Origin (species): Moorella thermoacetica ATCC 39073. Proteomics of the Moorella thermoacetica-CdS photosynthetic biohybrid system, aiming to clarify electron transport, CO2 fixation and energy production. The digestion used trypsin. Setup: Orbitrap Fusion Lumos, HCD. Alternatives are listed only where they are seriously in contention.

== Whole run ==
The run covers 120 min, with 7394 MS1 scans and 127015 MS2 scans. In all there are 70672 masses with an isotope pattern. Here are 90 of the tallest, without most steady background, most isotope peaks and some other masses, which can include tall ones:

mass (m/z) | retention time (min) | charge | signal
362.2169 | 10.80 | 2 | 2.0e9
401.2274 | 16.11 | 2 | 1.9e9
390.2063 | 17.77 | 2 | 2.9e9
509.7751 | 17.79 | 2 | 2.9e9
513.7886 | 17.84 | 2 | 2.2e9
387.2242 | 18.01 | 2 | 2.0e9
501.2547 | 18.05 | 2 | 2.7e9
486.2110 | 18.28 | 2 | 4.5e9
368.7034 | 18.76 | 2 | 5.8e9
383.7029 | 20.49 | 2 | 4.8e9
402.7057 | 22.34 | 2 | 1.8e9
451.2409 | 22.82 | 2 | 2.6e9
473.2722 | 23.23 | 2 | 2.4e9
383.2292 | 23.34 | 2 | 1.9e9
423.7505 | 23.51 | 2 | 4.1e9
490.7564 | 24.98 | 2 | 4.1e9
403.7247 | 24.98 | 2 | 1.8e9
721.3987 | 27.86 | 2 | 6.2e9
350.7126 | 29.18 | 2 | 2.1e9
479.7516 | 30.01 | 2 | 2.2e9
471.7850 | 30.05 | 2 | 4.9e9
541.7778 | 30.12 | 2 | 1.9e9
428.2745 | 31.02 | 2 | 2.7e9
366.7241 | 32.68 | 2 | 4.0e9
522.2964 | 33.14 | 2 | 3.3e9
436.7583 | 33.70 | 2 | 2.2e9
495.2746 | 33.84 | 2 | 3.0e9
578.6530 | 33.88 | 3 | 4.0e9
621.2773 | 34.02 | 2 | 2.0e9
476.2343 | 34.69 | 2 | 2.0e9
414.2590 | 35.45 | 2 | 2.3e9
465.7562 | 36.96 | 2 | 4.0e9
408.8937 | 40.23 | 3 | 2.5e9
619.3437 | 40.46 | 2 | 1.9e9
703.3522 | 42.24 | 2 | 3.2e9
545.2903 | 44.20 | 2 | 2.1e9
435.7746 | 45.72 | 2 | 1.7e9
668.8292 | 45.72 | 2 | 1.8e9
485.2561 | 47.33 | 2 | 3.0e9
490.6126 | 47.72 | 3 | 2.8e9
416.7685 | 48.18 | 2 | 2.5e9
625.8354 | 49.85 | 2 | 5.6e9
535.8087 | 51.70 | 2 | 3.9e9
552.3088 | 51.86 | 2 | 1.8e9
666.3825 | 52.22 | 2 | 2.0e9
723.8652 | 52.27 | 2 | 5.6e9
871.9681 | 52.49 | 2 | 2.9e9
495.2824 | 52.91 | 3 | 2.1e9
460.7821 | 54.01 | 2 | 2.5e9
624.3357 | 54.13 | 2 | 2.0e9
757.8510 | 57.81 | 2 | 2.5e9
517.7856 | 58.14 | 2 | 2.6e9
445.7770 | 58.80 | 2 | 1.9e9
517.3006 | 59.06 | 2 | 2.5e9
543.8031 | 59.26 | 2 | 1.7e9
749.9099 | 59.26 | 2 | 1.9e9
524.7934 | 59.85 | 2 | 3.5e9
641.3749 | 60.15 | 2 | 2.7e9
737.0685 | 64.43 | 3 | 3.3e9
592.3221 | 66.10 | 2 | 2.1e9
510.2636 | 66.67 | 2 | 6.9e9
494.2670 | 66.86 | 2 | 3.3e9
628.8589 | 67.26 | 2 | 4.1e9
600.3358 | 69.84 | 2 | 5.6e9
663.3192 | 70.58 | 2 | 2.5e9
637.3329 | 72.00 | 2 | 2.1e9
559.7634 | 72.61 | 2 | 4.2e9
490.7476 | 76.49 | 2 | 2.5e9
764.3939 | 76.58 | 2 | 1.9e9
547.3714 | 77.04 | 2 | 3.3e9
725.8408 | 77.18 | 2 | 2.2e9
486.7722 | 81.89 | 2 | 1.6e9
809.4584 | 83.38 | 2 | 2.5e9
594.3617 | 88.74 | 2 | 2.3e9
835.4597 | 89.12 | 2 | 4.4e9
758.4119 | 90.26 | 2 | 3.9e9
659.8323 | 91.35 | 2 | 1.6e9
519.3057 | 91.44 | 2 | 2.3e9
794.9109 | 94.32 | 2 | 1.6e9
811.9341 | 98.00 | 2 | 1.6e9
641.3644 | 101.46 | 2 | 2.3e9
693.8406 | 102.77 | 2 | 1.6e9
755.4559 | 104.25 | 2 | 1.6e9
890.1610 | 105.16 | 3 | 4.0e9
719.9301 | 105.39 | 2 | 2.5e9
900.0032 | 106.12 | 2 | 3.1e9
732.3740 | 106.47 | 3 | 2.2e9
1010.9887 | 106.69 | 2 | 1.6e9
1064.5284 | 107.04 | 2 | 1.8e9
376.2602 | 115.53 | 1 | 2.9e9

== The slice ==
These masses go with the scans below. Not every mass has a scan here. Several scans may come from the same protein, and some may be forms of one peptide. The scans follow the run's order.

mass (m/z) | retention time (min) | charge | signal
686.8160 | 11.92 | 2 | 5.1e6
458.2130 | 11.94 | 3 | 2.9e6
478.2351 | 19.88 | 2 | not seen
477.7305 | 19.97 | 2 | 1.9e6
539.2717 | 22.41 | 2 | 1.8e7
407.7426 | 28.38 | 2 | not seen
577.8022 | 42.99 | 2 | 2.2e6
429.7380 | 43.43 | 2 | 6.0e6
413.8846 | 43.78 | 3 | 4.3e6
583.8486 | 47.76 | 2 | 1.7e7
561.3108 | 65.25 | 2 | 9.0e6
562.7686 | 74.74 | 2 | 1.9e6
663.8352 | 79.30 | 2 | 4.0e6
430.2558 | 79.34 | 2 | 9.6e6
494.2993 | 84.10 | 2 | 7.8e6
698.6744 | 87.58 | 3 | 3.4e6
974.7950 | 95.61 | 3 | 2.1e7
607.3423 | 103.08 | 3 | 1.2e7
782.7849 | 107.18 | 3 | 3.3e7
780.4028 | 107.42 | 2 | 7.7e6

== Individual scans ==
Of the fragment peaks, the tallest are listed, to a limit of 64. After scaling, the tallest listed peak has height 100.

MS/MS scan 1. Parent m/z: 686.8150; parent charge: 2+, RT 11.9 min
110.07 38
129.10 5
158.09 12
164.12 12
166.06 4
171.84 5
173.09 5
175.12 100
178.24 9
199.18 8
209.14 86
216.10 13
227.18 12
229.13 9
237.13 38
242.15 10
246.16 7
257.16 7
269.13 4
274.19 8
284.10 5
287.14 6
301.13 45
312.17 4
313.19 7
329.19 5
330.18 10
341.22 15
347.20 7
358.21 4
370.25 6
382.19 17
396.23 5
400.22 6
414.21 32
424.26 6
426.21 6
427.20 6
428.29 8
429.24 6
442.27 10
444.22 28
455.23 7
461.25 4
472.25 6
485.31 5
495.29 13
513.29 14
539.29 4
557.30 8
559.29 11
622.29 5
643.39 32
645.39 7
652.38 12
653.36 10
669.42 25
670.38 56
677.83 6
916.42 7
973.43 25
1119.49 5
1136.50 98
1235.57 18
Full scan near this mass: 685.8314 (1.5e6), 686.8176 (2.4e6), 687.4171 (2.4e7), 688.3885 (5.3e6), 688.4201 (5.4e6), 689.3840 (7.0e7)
Interpreted peaks: y1 +R at 175.12, y4 +PAE at 472.25, y5 +S at 559.29, y9 at 916.42, y10 +G at 973.43, y11 +Y at 1136.50, y12 +V at 1235.57, b2 +HV at 237.13, y1-NH3 at 158.09, y2-NH3 at 287.14, y4-NH3 at 455.23, b3-H2O at 382.19, a2 at 209.14, imm(H) at 110.07
Sequences that fit:
- HVYGGGNESPAER, probability 0.99
Source protein: Transcriptional regulator, PadR family (Moth_2223, Q2RGC9)

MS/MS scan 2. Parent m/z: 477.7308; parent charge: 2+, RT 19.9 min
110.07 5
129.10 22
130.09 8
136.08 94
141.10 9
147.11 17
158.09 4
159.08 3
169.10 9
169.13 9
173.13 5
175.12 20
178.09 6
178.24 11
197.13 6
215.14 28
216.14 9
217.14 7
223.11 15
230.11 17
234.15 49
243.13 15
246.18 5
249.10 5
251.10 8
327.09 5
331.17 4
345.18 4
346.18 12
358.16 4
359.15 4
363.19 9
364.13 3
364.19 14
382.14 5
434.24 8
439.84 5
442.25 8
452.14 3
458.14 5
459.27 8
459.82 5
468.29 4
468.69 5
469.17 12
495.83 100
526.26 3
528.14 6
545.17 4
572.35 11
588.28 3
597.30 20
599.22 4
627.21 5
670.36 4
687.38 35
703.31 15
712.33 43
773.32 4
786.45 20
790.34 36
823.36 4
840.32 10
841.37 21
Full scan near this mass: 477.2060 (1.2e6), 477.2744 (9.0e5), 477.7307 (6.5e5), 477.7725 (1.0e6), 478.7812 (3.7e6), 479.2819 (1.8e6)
Interpreted peaks: y1 +R at 175.12, y3 +ST at 363.19, y4 +A at 434.24, y5 +Y at 597.30, y6 +D at 712.33, y7 +E at 841.37, b2 +LE at 243.13, b3 +D at 358.16, y1-NH3 at 158.09, y7-H2O at 823.36, a2 at 215.14, imm(Y) at 136.08
Sequences that fit:
- LEDYASTR, probability 0.99
Source protein: Transcriptional regulator, PadR family (Moth_2223, Q2RGC9)

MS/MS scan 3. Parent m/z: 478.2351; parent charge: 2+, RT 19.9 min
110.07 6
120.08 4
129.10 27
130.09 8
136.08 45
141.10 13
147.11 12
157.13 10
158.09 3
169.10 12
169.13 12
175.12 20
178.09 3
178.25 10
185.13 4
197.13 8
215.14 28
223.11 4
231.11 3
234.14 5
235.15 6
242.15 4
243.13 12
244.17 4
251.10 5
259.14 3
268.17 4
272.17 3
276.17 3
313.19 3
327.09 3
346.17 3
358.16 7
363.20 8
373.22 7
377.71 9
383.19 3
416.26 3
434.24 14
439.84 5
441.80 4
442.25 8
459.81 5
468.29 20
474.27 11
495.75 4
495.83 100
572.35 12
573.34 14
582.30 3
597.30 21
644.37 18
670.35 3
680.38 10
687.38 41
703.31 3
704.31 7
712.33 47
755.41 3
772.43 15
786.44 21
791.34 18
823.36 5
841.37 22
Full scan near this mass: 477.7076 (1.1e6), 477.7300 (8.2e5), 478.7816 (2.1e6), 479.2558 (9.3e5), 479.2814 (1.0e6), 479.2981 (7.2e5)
Interpreted peaks: y1 +R at 175.12, y2 +T at 276.17, y3 +S at 363.20, y4 +A at 434.24, y5 +Y at 597.30, y6 +D at 712.33, y7 +E at 841.37, b2 +LE at 243.13, b3 +D at 358.16, y1-NH3 at 158.09, y2-NH3 at 259.14, y3-NH3 at 346.17, y7-H2O at 823.36, a2 at 215.14, imm(Y) at 136.08
Sequences that fit:
- LEDYASTR at M+1, probability 0.90
Source protein: Transcriptional regulator, PadR family (Moth_2223, Q2RGC9)

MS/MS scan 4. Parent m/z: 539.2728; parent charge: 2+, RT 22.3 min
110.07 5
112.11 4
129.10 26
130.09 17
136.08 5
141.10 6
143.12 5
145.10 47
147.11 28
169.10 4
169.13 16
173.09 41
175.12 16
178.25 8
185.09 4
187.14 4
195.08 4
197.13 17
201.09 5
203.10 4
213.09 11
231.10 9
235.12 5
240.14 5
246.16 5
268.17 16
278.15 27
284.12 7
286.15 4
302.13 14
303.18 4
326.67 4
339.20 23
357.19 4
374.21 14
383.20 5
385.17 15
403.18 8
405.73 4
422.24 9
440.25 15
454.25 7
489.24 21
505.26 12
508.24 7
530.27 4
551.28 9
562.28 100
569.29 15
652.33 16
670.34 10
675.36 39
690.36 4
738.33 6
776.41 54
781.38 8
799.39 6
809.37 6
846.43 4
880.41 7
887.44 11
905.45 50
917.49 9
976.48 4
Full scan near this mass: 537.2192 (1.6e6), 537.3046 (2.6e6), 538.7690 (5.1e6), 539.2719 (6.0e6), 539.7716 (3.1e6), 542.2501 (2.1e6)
Interpreted peaks: y1 +R at 175.12, y2 +Q at 303.18, y3 +A at 374.21, y4 +M at 505.26, y5 +G at 562.28, y6 +I at 675.36, y7 +T at 776.41, y8 +E at 905.45, y9 +A at 976.48, b2 +TA at 173.09, b3 +E at 302.13, b4 +T at 403.18, y2-NH3 at 286.15, y3-NH3 at 357.19, y8-H2O at 887.44, b3-H2O at 284.12, b4-H2O at 385.17, a2 at 145.10, precursor-H2O++ at 530.27, int(AE) at 201.09, int(ET-CO) at 203.10, int(ET-H2O) at 213.09, int(ET) at 231.10
Sequences that fit:
- TAETIGMAQR, probability 0.99
Source protein: Pyruvate ferredoxin/flavodoxin oxidoreductase (Moth_0934, Q2RJY8)

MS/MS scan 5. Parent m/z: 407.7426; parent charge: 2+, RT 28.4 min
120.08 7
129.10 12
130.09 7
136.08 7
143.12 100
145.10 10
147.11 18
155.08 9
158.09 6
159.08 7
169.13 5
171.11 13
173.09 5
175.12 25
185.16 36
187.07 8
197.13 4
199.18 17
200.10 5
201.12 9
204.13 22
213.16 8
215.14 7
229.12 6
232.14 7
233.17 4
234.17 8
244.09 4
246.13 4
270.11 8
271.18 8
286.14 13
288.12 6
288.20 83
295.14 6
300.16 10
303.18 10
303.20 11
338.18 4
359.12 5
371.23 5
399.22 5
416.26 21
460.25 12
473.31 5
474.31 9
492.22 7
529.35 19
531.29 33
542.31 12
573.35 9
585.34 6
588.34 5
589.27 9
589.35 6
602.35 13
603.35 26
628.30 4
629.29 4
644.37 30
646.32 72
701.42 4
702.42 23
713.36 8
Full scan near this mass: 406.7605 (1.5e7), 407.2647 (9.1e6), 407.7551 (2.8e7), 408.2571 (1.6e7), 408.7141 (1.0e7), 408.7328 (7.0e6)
Interpreted peaks: y1 +R at 175.12, y2 +L at 288.20, y3 +Q at 416.26, y4 +L at 529.35, y5 +N(deam) at 644.37, b2 +IG at 171.11, b3 +N(deam) at 286.14, b4 +L at 399.22, y1-NH3 at 158.09, y2-NH3 at 271.18, a2 at 143.12, a4 at 371.23
Sequences that fit:
- IGN(deam)LQLR, probability 0.95
Source protein: NADH oxidase (MOTE_00020, A0A1J5P0K8, Neomoorella thermoacetica)

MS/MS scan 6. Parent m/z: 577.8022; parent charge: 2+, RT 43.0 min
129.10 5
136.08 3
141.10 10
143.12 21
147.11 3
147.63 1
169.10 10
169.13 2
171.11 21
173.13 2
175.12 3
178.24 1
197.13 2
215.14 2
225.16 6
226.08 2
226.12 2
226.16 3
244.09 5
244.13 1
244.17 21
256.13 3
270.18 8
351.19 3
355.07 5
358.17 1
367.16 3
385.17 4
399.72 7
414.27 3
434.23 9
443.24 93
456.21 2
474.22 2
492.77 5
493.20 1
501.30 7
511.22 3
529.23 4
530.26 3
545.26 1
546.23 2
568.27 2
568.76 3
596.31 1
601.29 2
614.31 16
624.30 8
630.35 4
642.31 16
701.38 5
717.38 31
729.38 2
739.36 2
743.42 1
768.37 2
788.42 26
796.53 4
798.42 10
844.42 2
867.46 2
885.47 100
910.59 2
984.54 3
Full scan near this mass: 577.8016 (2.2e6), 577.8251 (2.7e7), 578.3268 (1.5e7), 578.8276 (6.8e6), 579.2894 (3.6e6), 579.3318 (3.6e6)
Interpreted peaks: y1 +R at 175.12, y6 at 701.38, y6++ at 351.19, y7 +P at 798.42, y7++ at 399.72, b2 +EN at 244.09, b2-H2O at 226.08
Sequences that fit:
- ENLPPGFQPR, probability 0.90
Source protein: Magnesium transport protein CorA (corA, Q2RLT7)
Another precursor seems to contribute: GLVPASESGLPK (2+, m/z 577.83): y1 at 147.11, b2 at 171.11, y2 at 244.17, b3 at 270.18, y4 at 414.27, y5 at 501.30, y6 at 630.35, y7 at 717.38, y8 at 788.42, y9 at 885.47, y10 at 984.54

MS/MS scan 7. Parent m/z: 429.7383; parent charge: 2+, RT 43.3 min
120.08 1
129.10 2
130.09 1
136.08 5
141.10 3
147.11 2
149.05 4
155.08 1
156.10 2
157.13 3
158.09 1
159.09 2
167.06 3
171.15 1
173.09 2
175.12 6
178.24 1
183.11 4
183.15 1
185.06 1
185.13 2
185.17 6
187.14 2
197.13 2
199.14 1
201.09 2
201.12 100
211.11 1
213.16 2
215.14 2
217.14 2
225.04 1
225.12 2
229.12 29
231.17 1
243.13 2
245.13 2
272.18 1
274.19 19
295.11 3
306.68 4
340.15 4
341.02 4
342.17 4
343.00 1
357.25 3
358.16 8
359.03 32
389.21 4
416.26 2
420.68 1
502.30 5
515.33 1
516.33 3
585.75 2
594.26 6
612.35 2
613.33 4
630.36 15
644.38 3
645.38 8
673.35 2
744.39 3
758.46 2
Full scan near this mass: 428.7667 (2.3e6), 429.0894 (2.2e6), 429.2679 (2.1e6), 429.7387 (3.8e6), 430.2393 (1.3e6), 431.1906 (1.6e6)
Interpreted peaks: y1 +R at 175.12, y2 +V at 274.19, y3 +D at 389.21, y4 +L at 502.30, y5 +Q at 630.36, b2 +DI at 229.12, y1-NH3 at 158.09, y5-H2O at 612.35, y5-NH3 at 613.33, y5-H2O++ at 306.68, b2-H2O at 211.11, b3-NH3 at 340.15, a2 at 201.12
Sequences that fit:
- DIQLDVR, probability 0.99
Source protein: Transcriptional regulator, PadR family (Moth_2223, Q2RGC9)

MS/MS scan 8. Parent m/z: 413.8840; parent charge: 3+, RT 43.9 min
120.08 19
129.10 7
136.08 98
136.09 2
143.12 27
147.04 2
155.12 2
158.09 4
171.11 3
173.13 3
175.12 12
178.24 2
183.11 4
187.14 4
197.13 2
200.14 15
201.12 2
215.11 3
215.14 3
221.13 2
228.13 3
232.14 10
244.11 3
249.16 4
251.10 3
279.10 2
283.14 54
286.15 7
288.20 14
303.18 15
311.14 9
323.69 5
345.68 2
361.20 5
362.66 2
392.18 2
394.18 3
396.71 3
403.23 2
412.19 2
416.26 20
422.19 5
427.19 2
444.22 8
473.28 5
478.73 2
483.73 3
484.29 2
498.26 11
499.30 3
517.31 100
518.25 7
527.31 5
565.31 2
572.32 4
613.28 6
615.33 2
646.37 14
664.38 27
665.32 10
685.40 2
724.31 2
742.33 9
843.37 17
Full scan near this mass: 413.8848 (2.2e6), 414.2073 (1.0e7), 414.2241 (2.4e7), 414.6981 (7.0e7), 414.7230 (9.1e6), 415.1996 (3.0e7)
Interpreted peaks: y1 +R at 175.12, y2 +G at 232.14, y4 +PD at 444.22, y5 +K at 572.32, y6 +L at 685.40, b3 +YLD at 392.18, y1-NH3 at 158.09, y2-NH3 at 215.11, a2 at 249.16, imm(Y) at 136.08
Sequences that fit:
- YLDYLKPDGR, probability 0.99
Source protein: Pyruvate ferredoxin/flavodoxin oxidoreductase (Moth_0934, Q2RJY8)
Another precursor seems to contribute: GINLTEDHWR (3+, m/z 414.21): b2 at 171.11, y2 at 361.20, y3 at 498.26, y4 at 613.28, y5 at 742.33, y6 at 843.37

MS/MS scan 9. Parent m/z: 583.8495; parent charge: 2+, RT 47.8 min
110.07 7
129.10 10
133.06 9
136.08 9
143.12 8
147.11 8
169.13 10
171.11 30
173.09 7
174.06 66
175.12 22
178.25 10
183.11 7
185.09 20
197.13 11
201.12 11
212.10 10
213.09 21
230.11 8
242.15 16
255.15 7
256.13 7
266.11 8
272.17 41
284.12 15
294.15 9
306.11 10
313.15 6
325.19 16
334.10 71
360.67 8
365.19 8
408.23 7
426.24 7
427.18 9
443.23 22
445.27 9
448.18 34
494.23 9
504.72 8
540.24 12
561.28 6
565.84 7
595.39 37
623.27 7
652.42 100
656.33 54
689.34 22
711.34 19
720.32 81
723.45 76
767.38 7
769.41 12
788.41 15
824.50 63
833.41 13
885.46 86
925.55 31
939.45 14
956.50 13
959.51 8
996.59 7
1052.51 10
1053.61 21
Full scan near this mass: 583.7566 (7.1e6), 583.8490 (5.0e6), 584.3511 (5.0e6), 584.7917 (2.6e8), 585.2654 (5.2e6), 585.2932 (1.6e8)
Interpreted peaks: y1 +R at 175.12, y2 +P at 272.17, y5 +PLI at 595.39, y6 +G at 652.42, y7 +A at 723.45, y8 +T at 824.50, y9 +T at 925.55, y10 +A at 996.59, y11 +G at 1053.61, b2 +LG at 171.11, b3 +A at 242.15, y2-NH3 at 255.15, b4-H2O at 325.19, b5-H2O at 426.24, a2 at 143.12, int(GAT-H2O) at 212.10, int(GAT) at 230.11
Sequences that fit:
- LGATTAGPLIPR, probability 0.99
Source protein: Pyruvate ferredoxin/flavodoxin oxidoreductase (Moth_0934, Q2RJY8)
Another precursor seems to contribute: DPAPVQEWAR (2+, m/z 584.79): b2 at 213.09, b3 at 284.12, y4 at 561.28, y5 at 689.34, y6 at 788.41, y7 at 885.46, y8 at 956.50

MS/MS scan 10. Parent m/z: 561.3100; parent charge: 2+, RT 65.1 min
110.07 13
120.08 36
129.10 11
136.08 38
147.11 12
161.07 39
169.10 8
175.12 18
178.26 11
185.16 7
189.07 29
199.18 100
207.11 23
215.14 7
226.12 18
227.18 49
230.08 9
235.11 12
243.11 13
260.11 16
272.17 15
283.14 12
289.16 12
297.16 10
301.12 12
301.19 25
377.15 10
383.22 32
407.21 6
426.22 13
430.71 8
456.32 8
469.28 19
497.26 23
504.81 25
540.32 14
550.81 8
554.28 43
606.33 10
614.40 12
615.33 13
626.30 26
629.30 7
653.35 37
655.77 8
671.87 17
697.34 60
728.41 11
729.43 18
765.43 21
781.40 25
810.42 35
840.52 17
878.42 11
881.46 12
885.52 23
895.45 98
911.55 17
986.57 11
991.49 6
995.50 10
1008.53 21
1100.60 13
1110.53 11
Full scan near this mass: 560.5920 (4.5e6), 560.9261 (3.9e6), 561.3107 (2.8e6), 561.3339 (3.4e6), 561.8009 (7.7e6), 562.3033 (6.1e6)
Interpreted peaks: y1 +R at 175.12, y3 +TM at 407.21, y4 +F at 554.28, y5 +V at 653.35, y6 +Q at 781.40, y7 +N at 895.45, y8 +L at 1008.53, b2 +IL at 227.18, b4 +NQ at 469.28, y7-NH3 at 878.42, a2 at 199.18, imm(F) at 120.08
Sequences that fit:
- ILNQVFTMR, probability 0.99
Source protein: Magnesium transport protein CorA (corA, Q2RLT7)
Another precursor seems to contribute: LIILENTGVDTLKPR (3+, m/z 561.33): y2 at 272.17, y5 at 614.40, y6 at 729.43, y8 at 885.52, y9 at 986.57, y10 at 1100.60

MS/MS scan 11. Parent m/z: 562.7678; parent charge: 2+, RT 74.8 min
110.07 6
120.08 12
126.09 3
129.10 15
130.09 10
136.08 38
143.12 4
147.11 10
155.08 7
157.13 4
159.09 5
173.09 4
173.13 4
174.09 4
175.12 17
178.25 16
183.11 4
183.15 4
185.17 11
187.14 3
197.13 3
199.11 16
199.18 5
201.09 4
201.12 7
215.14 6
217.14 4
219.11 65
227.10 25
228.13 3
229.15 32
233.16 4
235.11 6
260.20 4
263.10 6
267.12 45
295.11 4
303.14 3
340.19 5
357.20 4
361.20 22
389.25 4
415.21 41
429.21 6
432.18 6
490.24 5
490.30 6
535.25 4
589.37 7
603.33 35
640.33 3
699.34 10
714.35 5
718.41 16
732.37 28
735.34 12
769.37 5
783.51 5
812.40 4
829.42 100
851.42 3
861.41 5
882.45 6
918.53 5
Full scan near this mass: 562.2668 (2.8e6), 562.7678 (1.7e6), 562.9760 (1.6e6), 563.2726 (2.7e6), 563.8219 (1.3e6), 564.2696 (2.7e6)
Interpreted peaks: y1 +R at 175.12, y2 +W at 361.20, y3 +E at 490.24, y4 +L at 603.33, y5 +E at 732.37, y6 +P at 829.42, y6++ at 415.21, b2 +YM at 295.11, y5-H2O at 714.35, y6-NH3 at 812.40, a2 at 267.12, int(PE-CO) at 199.11, int(PE) at 227.10, int(PEL) at 340.19, int(LEW) at 429.21, imm(Y) at 136.08, imm(W) at 159.09
Sequences that fit:
- YMPELEWR at M+1, probability 0.99
Source protein: Magnesium transport protein CorA (corA, Q2RLT7)

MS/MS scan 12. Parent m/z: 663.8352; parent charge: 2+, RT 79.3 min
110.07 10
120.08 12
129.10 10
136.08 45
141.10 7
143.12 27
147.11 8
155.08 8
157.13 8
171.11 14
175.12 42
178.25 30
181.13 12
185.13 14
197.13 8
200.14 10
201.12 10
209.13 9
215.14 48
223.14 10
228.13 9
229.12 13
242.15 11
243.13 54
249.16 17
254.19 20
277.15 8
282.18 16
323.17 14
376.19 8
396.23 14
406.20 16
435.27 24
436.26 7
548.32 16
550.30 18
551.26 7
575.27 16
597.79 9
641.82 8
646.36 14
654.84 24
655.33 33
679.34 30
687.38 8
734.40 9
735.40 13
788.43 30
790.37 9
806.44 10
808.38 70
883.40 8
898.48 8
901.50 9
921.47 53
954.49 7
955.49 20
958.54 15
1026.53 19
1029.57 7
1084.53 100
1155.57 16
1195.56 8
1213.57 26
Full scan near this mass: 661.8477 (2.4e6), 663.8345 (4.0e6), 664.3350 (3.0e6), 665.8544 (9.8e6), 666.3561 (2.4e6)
Interpreted peaks: y1 +R at 175.12, y4 +EVF at 550.30, y5 +E at 679.34, y6 +E at 808.38, y7 +L at 921.47, y8 +Y at 1084.53, y9 +E at 1213.57, b2 +IE at 243.13, b3 +Y at 406.20, y6-H2O at 790.37, y9-H2O at 1195.56, a2 at 215.14, int(EV-CO) at 201.12, int(EV) at 229.12, int(YL-CO) at 249.16, int(YL) at 277.15, int(EVF) at 376.19, imm(F) at 120.08, imm(Y) at 136.08
Sequences that fit:
- IEYLEEEVFR, probability 0.99
Source protein: Magnesium transport protein CorA (corA, Q2RLT7)

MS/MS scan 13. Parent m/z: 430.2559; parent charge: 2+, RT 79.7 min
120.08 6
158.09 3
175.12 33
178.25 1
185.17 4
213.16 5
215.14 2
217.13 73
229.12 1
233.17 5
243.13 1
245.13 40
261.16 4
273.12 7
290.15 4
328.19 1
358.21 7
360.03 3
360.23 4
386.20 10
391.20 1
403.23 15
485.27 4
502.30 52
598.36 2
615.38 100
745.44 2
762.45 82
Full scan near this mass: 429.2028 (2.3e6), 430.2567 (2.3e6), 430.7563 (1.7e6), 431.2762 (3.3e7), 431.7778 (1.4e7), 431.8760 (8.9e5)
Interpreted peaks: none made
Sequences that fit: none found

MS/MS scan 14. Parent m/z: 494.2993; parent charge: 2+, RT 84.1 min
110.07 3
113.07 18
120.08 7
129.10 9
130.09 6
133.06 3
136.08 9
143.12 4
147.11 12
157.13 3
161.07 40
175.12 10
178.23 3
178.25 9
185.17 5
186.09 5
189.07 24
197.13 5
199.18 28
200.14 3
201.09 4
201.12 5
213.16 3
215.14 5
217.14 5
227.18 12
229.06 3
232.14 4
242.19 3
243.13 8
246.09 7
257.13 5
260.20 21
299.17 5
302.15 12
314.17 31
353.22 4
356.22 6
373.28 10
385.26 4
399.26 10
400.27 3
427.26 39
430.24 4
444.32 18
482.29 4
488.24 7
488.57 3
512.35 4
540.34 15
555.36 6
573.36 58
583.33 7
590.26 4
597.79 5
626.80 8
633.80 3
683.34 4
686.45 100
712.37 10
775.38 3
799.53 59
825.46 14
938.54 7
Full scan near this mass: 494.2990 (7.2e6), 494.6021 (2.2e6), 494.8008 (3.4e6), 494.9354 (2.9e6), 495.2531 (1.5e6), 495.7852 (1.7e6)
Interpreted peaks: y1 +K at 147.11, y2 +L at 260.20, y3 +I at 373.28, y4 +A at 444.32, y5 +E at 573.36, y6 +I at 686.45, y7 +I at 799.53, y7++ at 400.27, b2 +GM at 189.07, b3 +I at 302.15, y1-H2O at 129.10, y1-NH3 at 130.09, y2-H2O at 242.19, a2 at 161.07, int(II-CO) at 199.18, int(EA) at 201.09, int(IE-CO) at 215.14, int(II) at 227.18, int(IE) at 243.13, int(IEA) at 314.17, int(IIE) at 356.22, int(IIEA) at 427.26
Sequences that fit:
- GMIIEAILK, probability 0.99
Source protein: Transcriptional regulator, PadR family (Moth_2223, Q2RGC9)
Another precursor seems to contribute: MNLGQILETHLGR (3+, m/z 494.60): y1 at 175.12, y2 at 232.14, b2 at 246.09, y4 at 482.29, y5 at 583.33, y6 at 712.37, y7 at 825.46, y8 at 938.54

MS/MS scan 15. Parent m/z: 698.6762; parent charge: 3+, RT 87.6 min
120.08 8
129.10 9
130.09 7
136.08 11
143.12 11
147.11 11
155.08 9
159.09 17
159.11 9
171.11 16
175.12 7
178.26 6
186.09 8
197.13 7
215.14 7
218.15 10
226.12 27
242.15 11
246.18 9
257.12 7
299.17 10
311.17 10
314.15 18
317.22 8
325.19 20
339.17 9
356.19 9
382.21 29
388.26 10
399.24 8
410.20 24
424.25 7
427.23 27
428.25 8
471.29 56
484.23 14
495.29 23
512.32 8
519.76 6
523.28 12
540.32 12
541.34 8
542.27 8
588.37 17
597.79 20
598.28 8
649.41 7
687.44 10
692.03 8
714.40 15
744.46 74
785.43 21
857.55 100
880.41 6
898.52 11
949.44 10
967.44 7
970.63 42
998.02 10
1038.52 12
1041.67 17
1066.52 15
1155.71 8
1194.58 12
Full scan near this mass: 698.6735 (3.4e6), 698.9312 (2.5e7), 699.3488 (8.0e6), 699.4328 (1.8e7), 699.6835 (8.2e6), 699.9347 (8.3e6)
Interpreted peaks: y1 +R at 175.12, y5 at 649.41, b8 at 967.44, b8++ at 484.23, b8-H2O at 949.44, imm(F) at 120.08, imm(Y) at 136.08
Sequences that fit:
- YRPGMAQYDEYAFLTLR, probability 0.30
- other, probability 0.70
Source protein: Magnesium transport protein CorA (corA, Q2RLT7), if the peptide is right

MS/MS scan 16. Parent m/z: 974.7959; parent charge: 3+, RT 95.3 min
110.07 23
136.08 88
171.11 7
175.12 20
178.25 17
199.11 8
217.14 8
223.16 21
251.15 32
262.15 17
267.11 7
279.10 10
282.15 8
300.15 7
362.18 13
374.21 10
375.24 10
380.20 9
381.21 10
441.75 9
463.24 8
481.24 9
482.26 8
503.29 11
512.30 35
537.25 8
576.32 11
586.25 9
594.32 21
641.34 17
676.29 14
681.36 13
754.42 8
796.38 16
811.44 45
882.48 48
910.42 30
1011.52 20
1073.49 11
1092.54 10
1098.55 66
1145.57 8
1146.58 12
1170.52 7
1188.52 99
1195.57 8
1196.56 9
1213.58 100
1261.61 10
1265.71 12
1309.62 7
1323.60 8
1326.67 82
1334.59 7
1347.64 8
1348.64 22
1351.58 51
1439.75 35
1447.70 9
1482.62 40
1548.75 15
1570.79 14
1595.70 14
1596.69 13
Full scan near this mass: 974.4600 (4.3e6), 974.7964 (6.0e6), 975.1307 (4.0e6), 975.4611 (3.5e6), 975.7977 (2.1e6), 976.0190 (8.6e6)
Interpreted peaks: y1 +R at 175.12, y2 +S at 262.15, y3 +I at 375.24, y4 +H at 512.30, y5 +E at 641.34, y6 +L at 754.42, y7 +G at 811.44, y8 +A at 882.48, y8++ at 441.75, y9 +E at 1011.52, y10 +S at 1098.55, y11 +D at 1213.58, y12 +I at 1326.67, y13 +I at 1439.75, y14 +M at 1570.79, b2 +HL at 251.15, b3 +E at 380.20, b4 +T at 481.24, b5 +L at 594.32, b6 +S at 681.36, b7 +D at 796.38, b8 +N at 910.42, b9 +Y at 1073.49, b9++ at 537.25, b10 +D at 1188.52, b11 +Y at 1351.58, b11++ at 676.29, b12 +M at 1482.62, b13 +I at 1595.70, y11-H2O at 1195.57, y11-NH3 at 1196.56, b3-H2O at 362.18, b5-H2O at 576.32, b10-NH3++ at 586.25, a2 at 223.16, int(GL) at 171.11, int(YD) at 279.10, int(GLE-H2O) at 282.15, int(GLE) at 300.15, imm(H) at 110.07, imm(Y) at 136.08
Sequences that fit:
- HLETLSDNYDYMIIDSEAGLEHISR at M+1, probability 0.90
Source protein: Cobyrinic acid a,c-diamide synthase (Moth_1199, Q2RJ76)

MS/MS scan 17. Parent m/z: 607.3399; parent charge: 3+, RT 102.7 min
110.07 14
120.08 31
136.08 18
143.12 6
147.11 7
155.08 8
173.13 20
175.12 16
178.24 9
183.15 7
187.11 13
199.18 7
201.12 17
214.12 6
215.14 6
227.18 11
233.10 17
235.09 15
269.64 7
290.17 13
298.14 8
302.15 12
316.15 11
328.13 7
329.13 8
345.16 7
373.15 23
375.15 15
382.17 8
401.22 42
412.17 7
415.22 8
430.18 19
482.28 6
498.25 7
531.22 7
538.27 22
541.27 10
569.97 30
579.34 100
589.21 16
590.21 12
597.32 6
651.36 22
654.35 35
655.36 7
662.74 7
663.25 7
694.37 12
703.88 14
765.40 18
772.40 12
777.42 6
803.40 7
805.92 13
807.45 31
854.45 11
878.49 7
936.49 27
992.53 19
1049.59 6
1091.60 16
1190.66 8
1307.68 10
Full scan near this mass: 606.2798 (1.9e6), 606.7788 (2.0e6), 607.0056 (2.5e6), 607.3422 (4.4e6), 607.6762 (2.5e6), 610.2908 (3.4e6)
Interpreted peaks: none made
Sequences that fit: unassigned
Part of the spectrum fits: LSLDSIVVNLADPGLHR (3+, m/z 607.01): y1 at 175.12, b2 at 201.12, y4 at 482.28, y5 at 579.34, y7 at 765.40, y8 at 878.49, y9 at 992.53, y10 at 1091.60, y11 at 1190.66

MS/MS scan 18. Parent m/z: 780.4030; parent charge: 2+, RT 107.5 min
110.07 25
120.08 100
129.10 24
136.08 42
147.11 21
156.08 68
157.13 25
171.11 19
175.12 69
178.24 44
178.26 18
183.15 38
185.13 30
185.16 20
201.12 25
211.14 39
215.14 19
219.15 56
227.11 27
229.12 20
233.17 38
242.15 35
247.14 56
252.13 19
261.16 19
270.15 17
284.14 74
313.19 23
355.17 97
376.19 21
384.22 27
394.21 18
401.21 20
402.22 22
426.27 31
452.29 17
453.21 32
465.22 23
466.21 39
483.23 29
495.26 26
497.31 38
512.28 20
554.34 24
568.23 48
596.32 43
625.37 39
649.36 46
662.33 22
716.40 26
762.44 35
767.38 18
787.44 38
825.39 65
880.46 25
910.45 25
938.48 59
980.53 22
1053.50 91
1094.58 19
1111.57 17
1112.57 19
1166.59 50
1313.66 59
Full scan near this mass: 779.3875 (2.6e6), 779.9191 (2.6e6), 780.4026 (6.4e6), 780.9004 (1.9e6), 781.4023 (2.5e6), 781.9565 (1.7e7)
Interpreted peaks: y1 +R at 175.12, y5 at 662.33, y6 +Y at 825.39, y7 +I at 938.48, y8 +D at 1053.50, y9 +L at 1166.59, y10 +F at 1313.66, b2 +VF at 247.14, b3 +F at 394.21, y3-NH3 at 402.22, b7-H2O at 880.46, a2 at 219.15, int(FLD) at 376.19, imm(F) at 120.08, imm(Y) at 136.08
Sequences that fit:
- VFFLDIYNEMLR, probability 0.99
Source protein: Magnesium transport protein CorA (corA, Q2RLT7)

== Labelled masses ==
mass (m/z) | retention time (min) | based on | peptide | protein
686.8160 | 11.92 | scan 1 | HVYGGGNESPAER | Transcriptional regulator, PadR family (Q2RGC9)
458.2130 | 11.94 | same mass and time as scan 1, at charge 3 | HVYGGGNESPAER | Transcriptional regulator, PadR family (Q2RGC9)
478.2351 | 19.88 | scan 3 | LEDYASTR at M+1 | Transcriptional regulator, PadR family (Q2RGC9)
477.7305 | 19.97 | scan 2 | LEDYASTR | Transcriptional regulator, PadR family (Q2RGC9)
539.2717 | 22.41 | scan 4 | TAETIGMAQR | Pyruvate ferredoxin/flavodoxin oxidoreductase (Q2RJY8)
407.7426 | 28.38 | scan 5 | IGN(deam)LQLR | NADH oxidase (A0A1J5P0K8)
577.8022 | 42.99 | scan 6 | ENLPPGFQPR | corA
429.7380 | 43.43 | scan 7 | DIQLDVR | Transcriptional regulator, PadR family (Q2RGC9)
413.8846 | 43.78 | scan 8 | YLDYLKPDGR | Pyruvate ferredoxin/flavodoxin oxidoreductase (Q2RJY8)
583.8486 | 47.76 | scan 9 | LGATTAGPLIPR | Pyruvate ferredoxin/flavodoxin oxidoreductase (Q2RJY8)
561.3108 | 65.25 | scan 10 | ILNQVFTMR | corA
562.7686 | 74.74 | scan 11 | YMPELEWR at M+1 | corA
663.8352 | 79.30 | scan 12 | IEYLEEEVFR | corA
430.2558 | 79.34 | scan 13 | not assigned | -
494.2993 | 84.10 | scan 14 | GMIIEAILK | Transcriptional regulator, PadR family (Q2RGC9)
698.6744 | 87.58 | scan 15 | YRPGMAQYDEYAFLTLR (only a guess) | corA, if the peptide is right
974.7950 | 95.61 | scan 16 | HLETLSDNYDYMIIDSEAGLEHISR at M+1 | Cobyrinic acid a,c-diamide synthase (Q2RJ76)
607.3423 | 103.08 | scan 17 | not assigned | -
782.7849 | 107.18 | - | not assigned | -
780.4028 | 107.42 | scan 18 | VFFLDIYNEMLR | corA

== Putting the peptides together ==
- Scans 1, 2, 3, 7 and 14: 4 peptides of Transcriptional regulator, PadR family (Moth_2223, Q2RGC9). These scans cover residues 113-120, 264-270 and 303-324 of its 372 residues.
- Scans 4, 8 and 9: 3 peptides of Pyruvate ferredoxin/flavodoxin oxidoreductase (Moth_0934, Q2RJY8). These scans cover residues 33-42, 52-63 and 80-89 of its 192 residues.
- Scans 6, 10, 11, 12 and 18: 5 peptides of Magnesium transport protein CorA (corA, Q2RLT7). These scans cover residues 15-24, 157-166, 172-180, 214-225 and 282-289 of its 316 residues. Scan 15 may belong here too.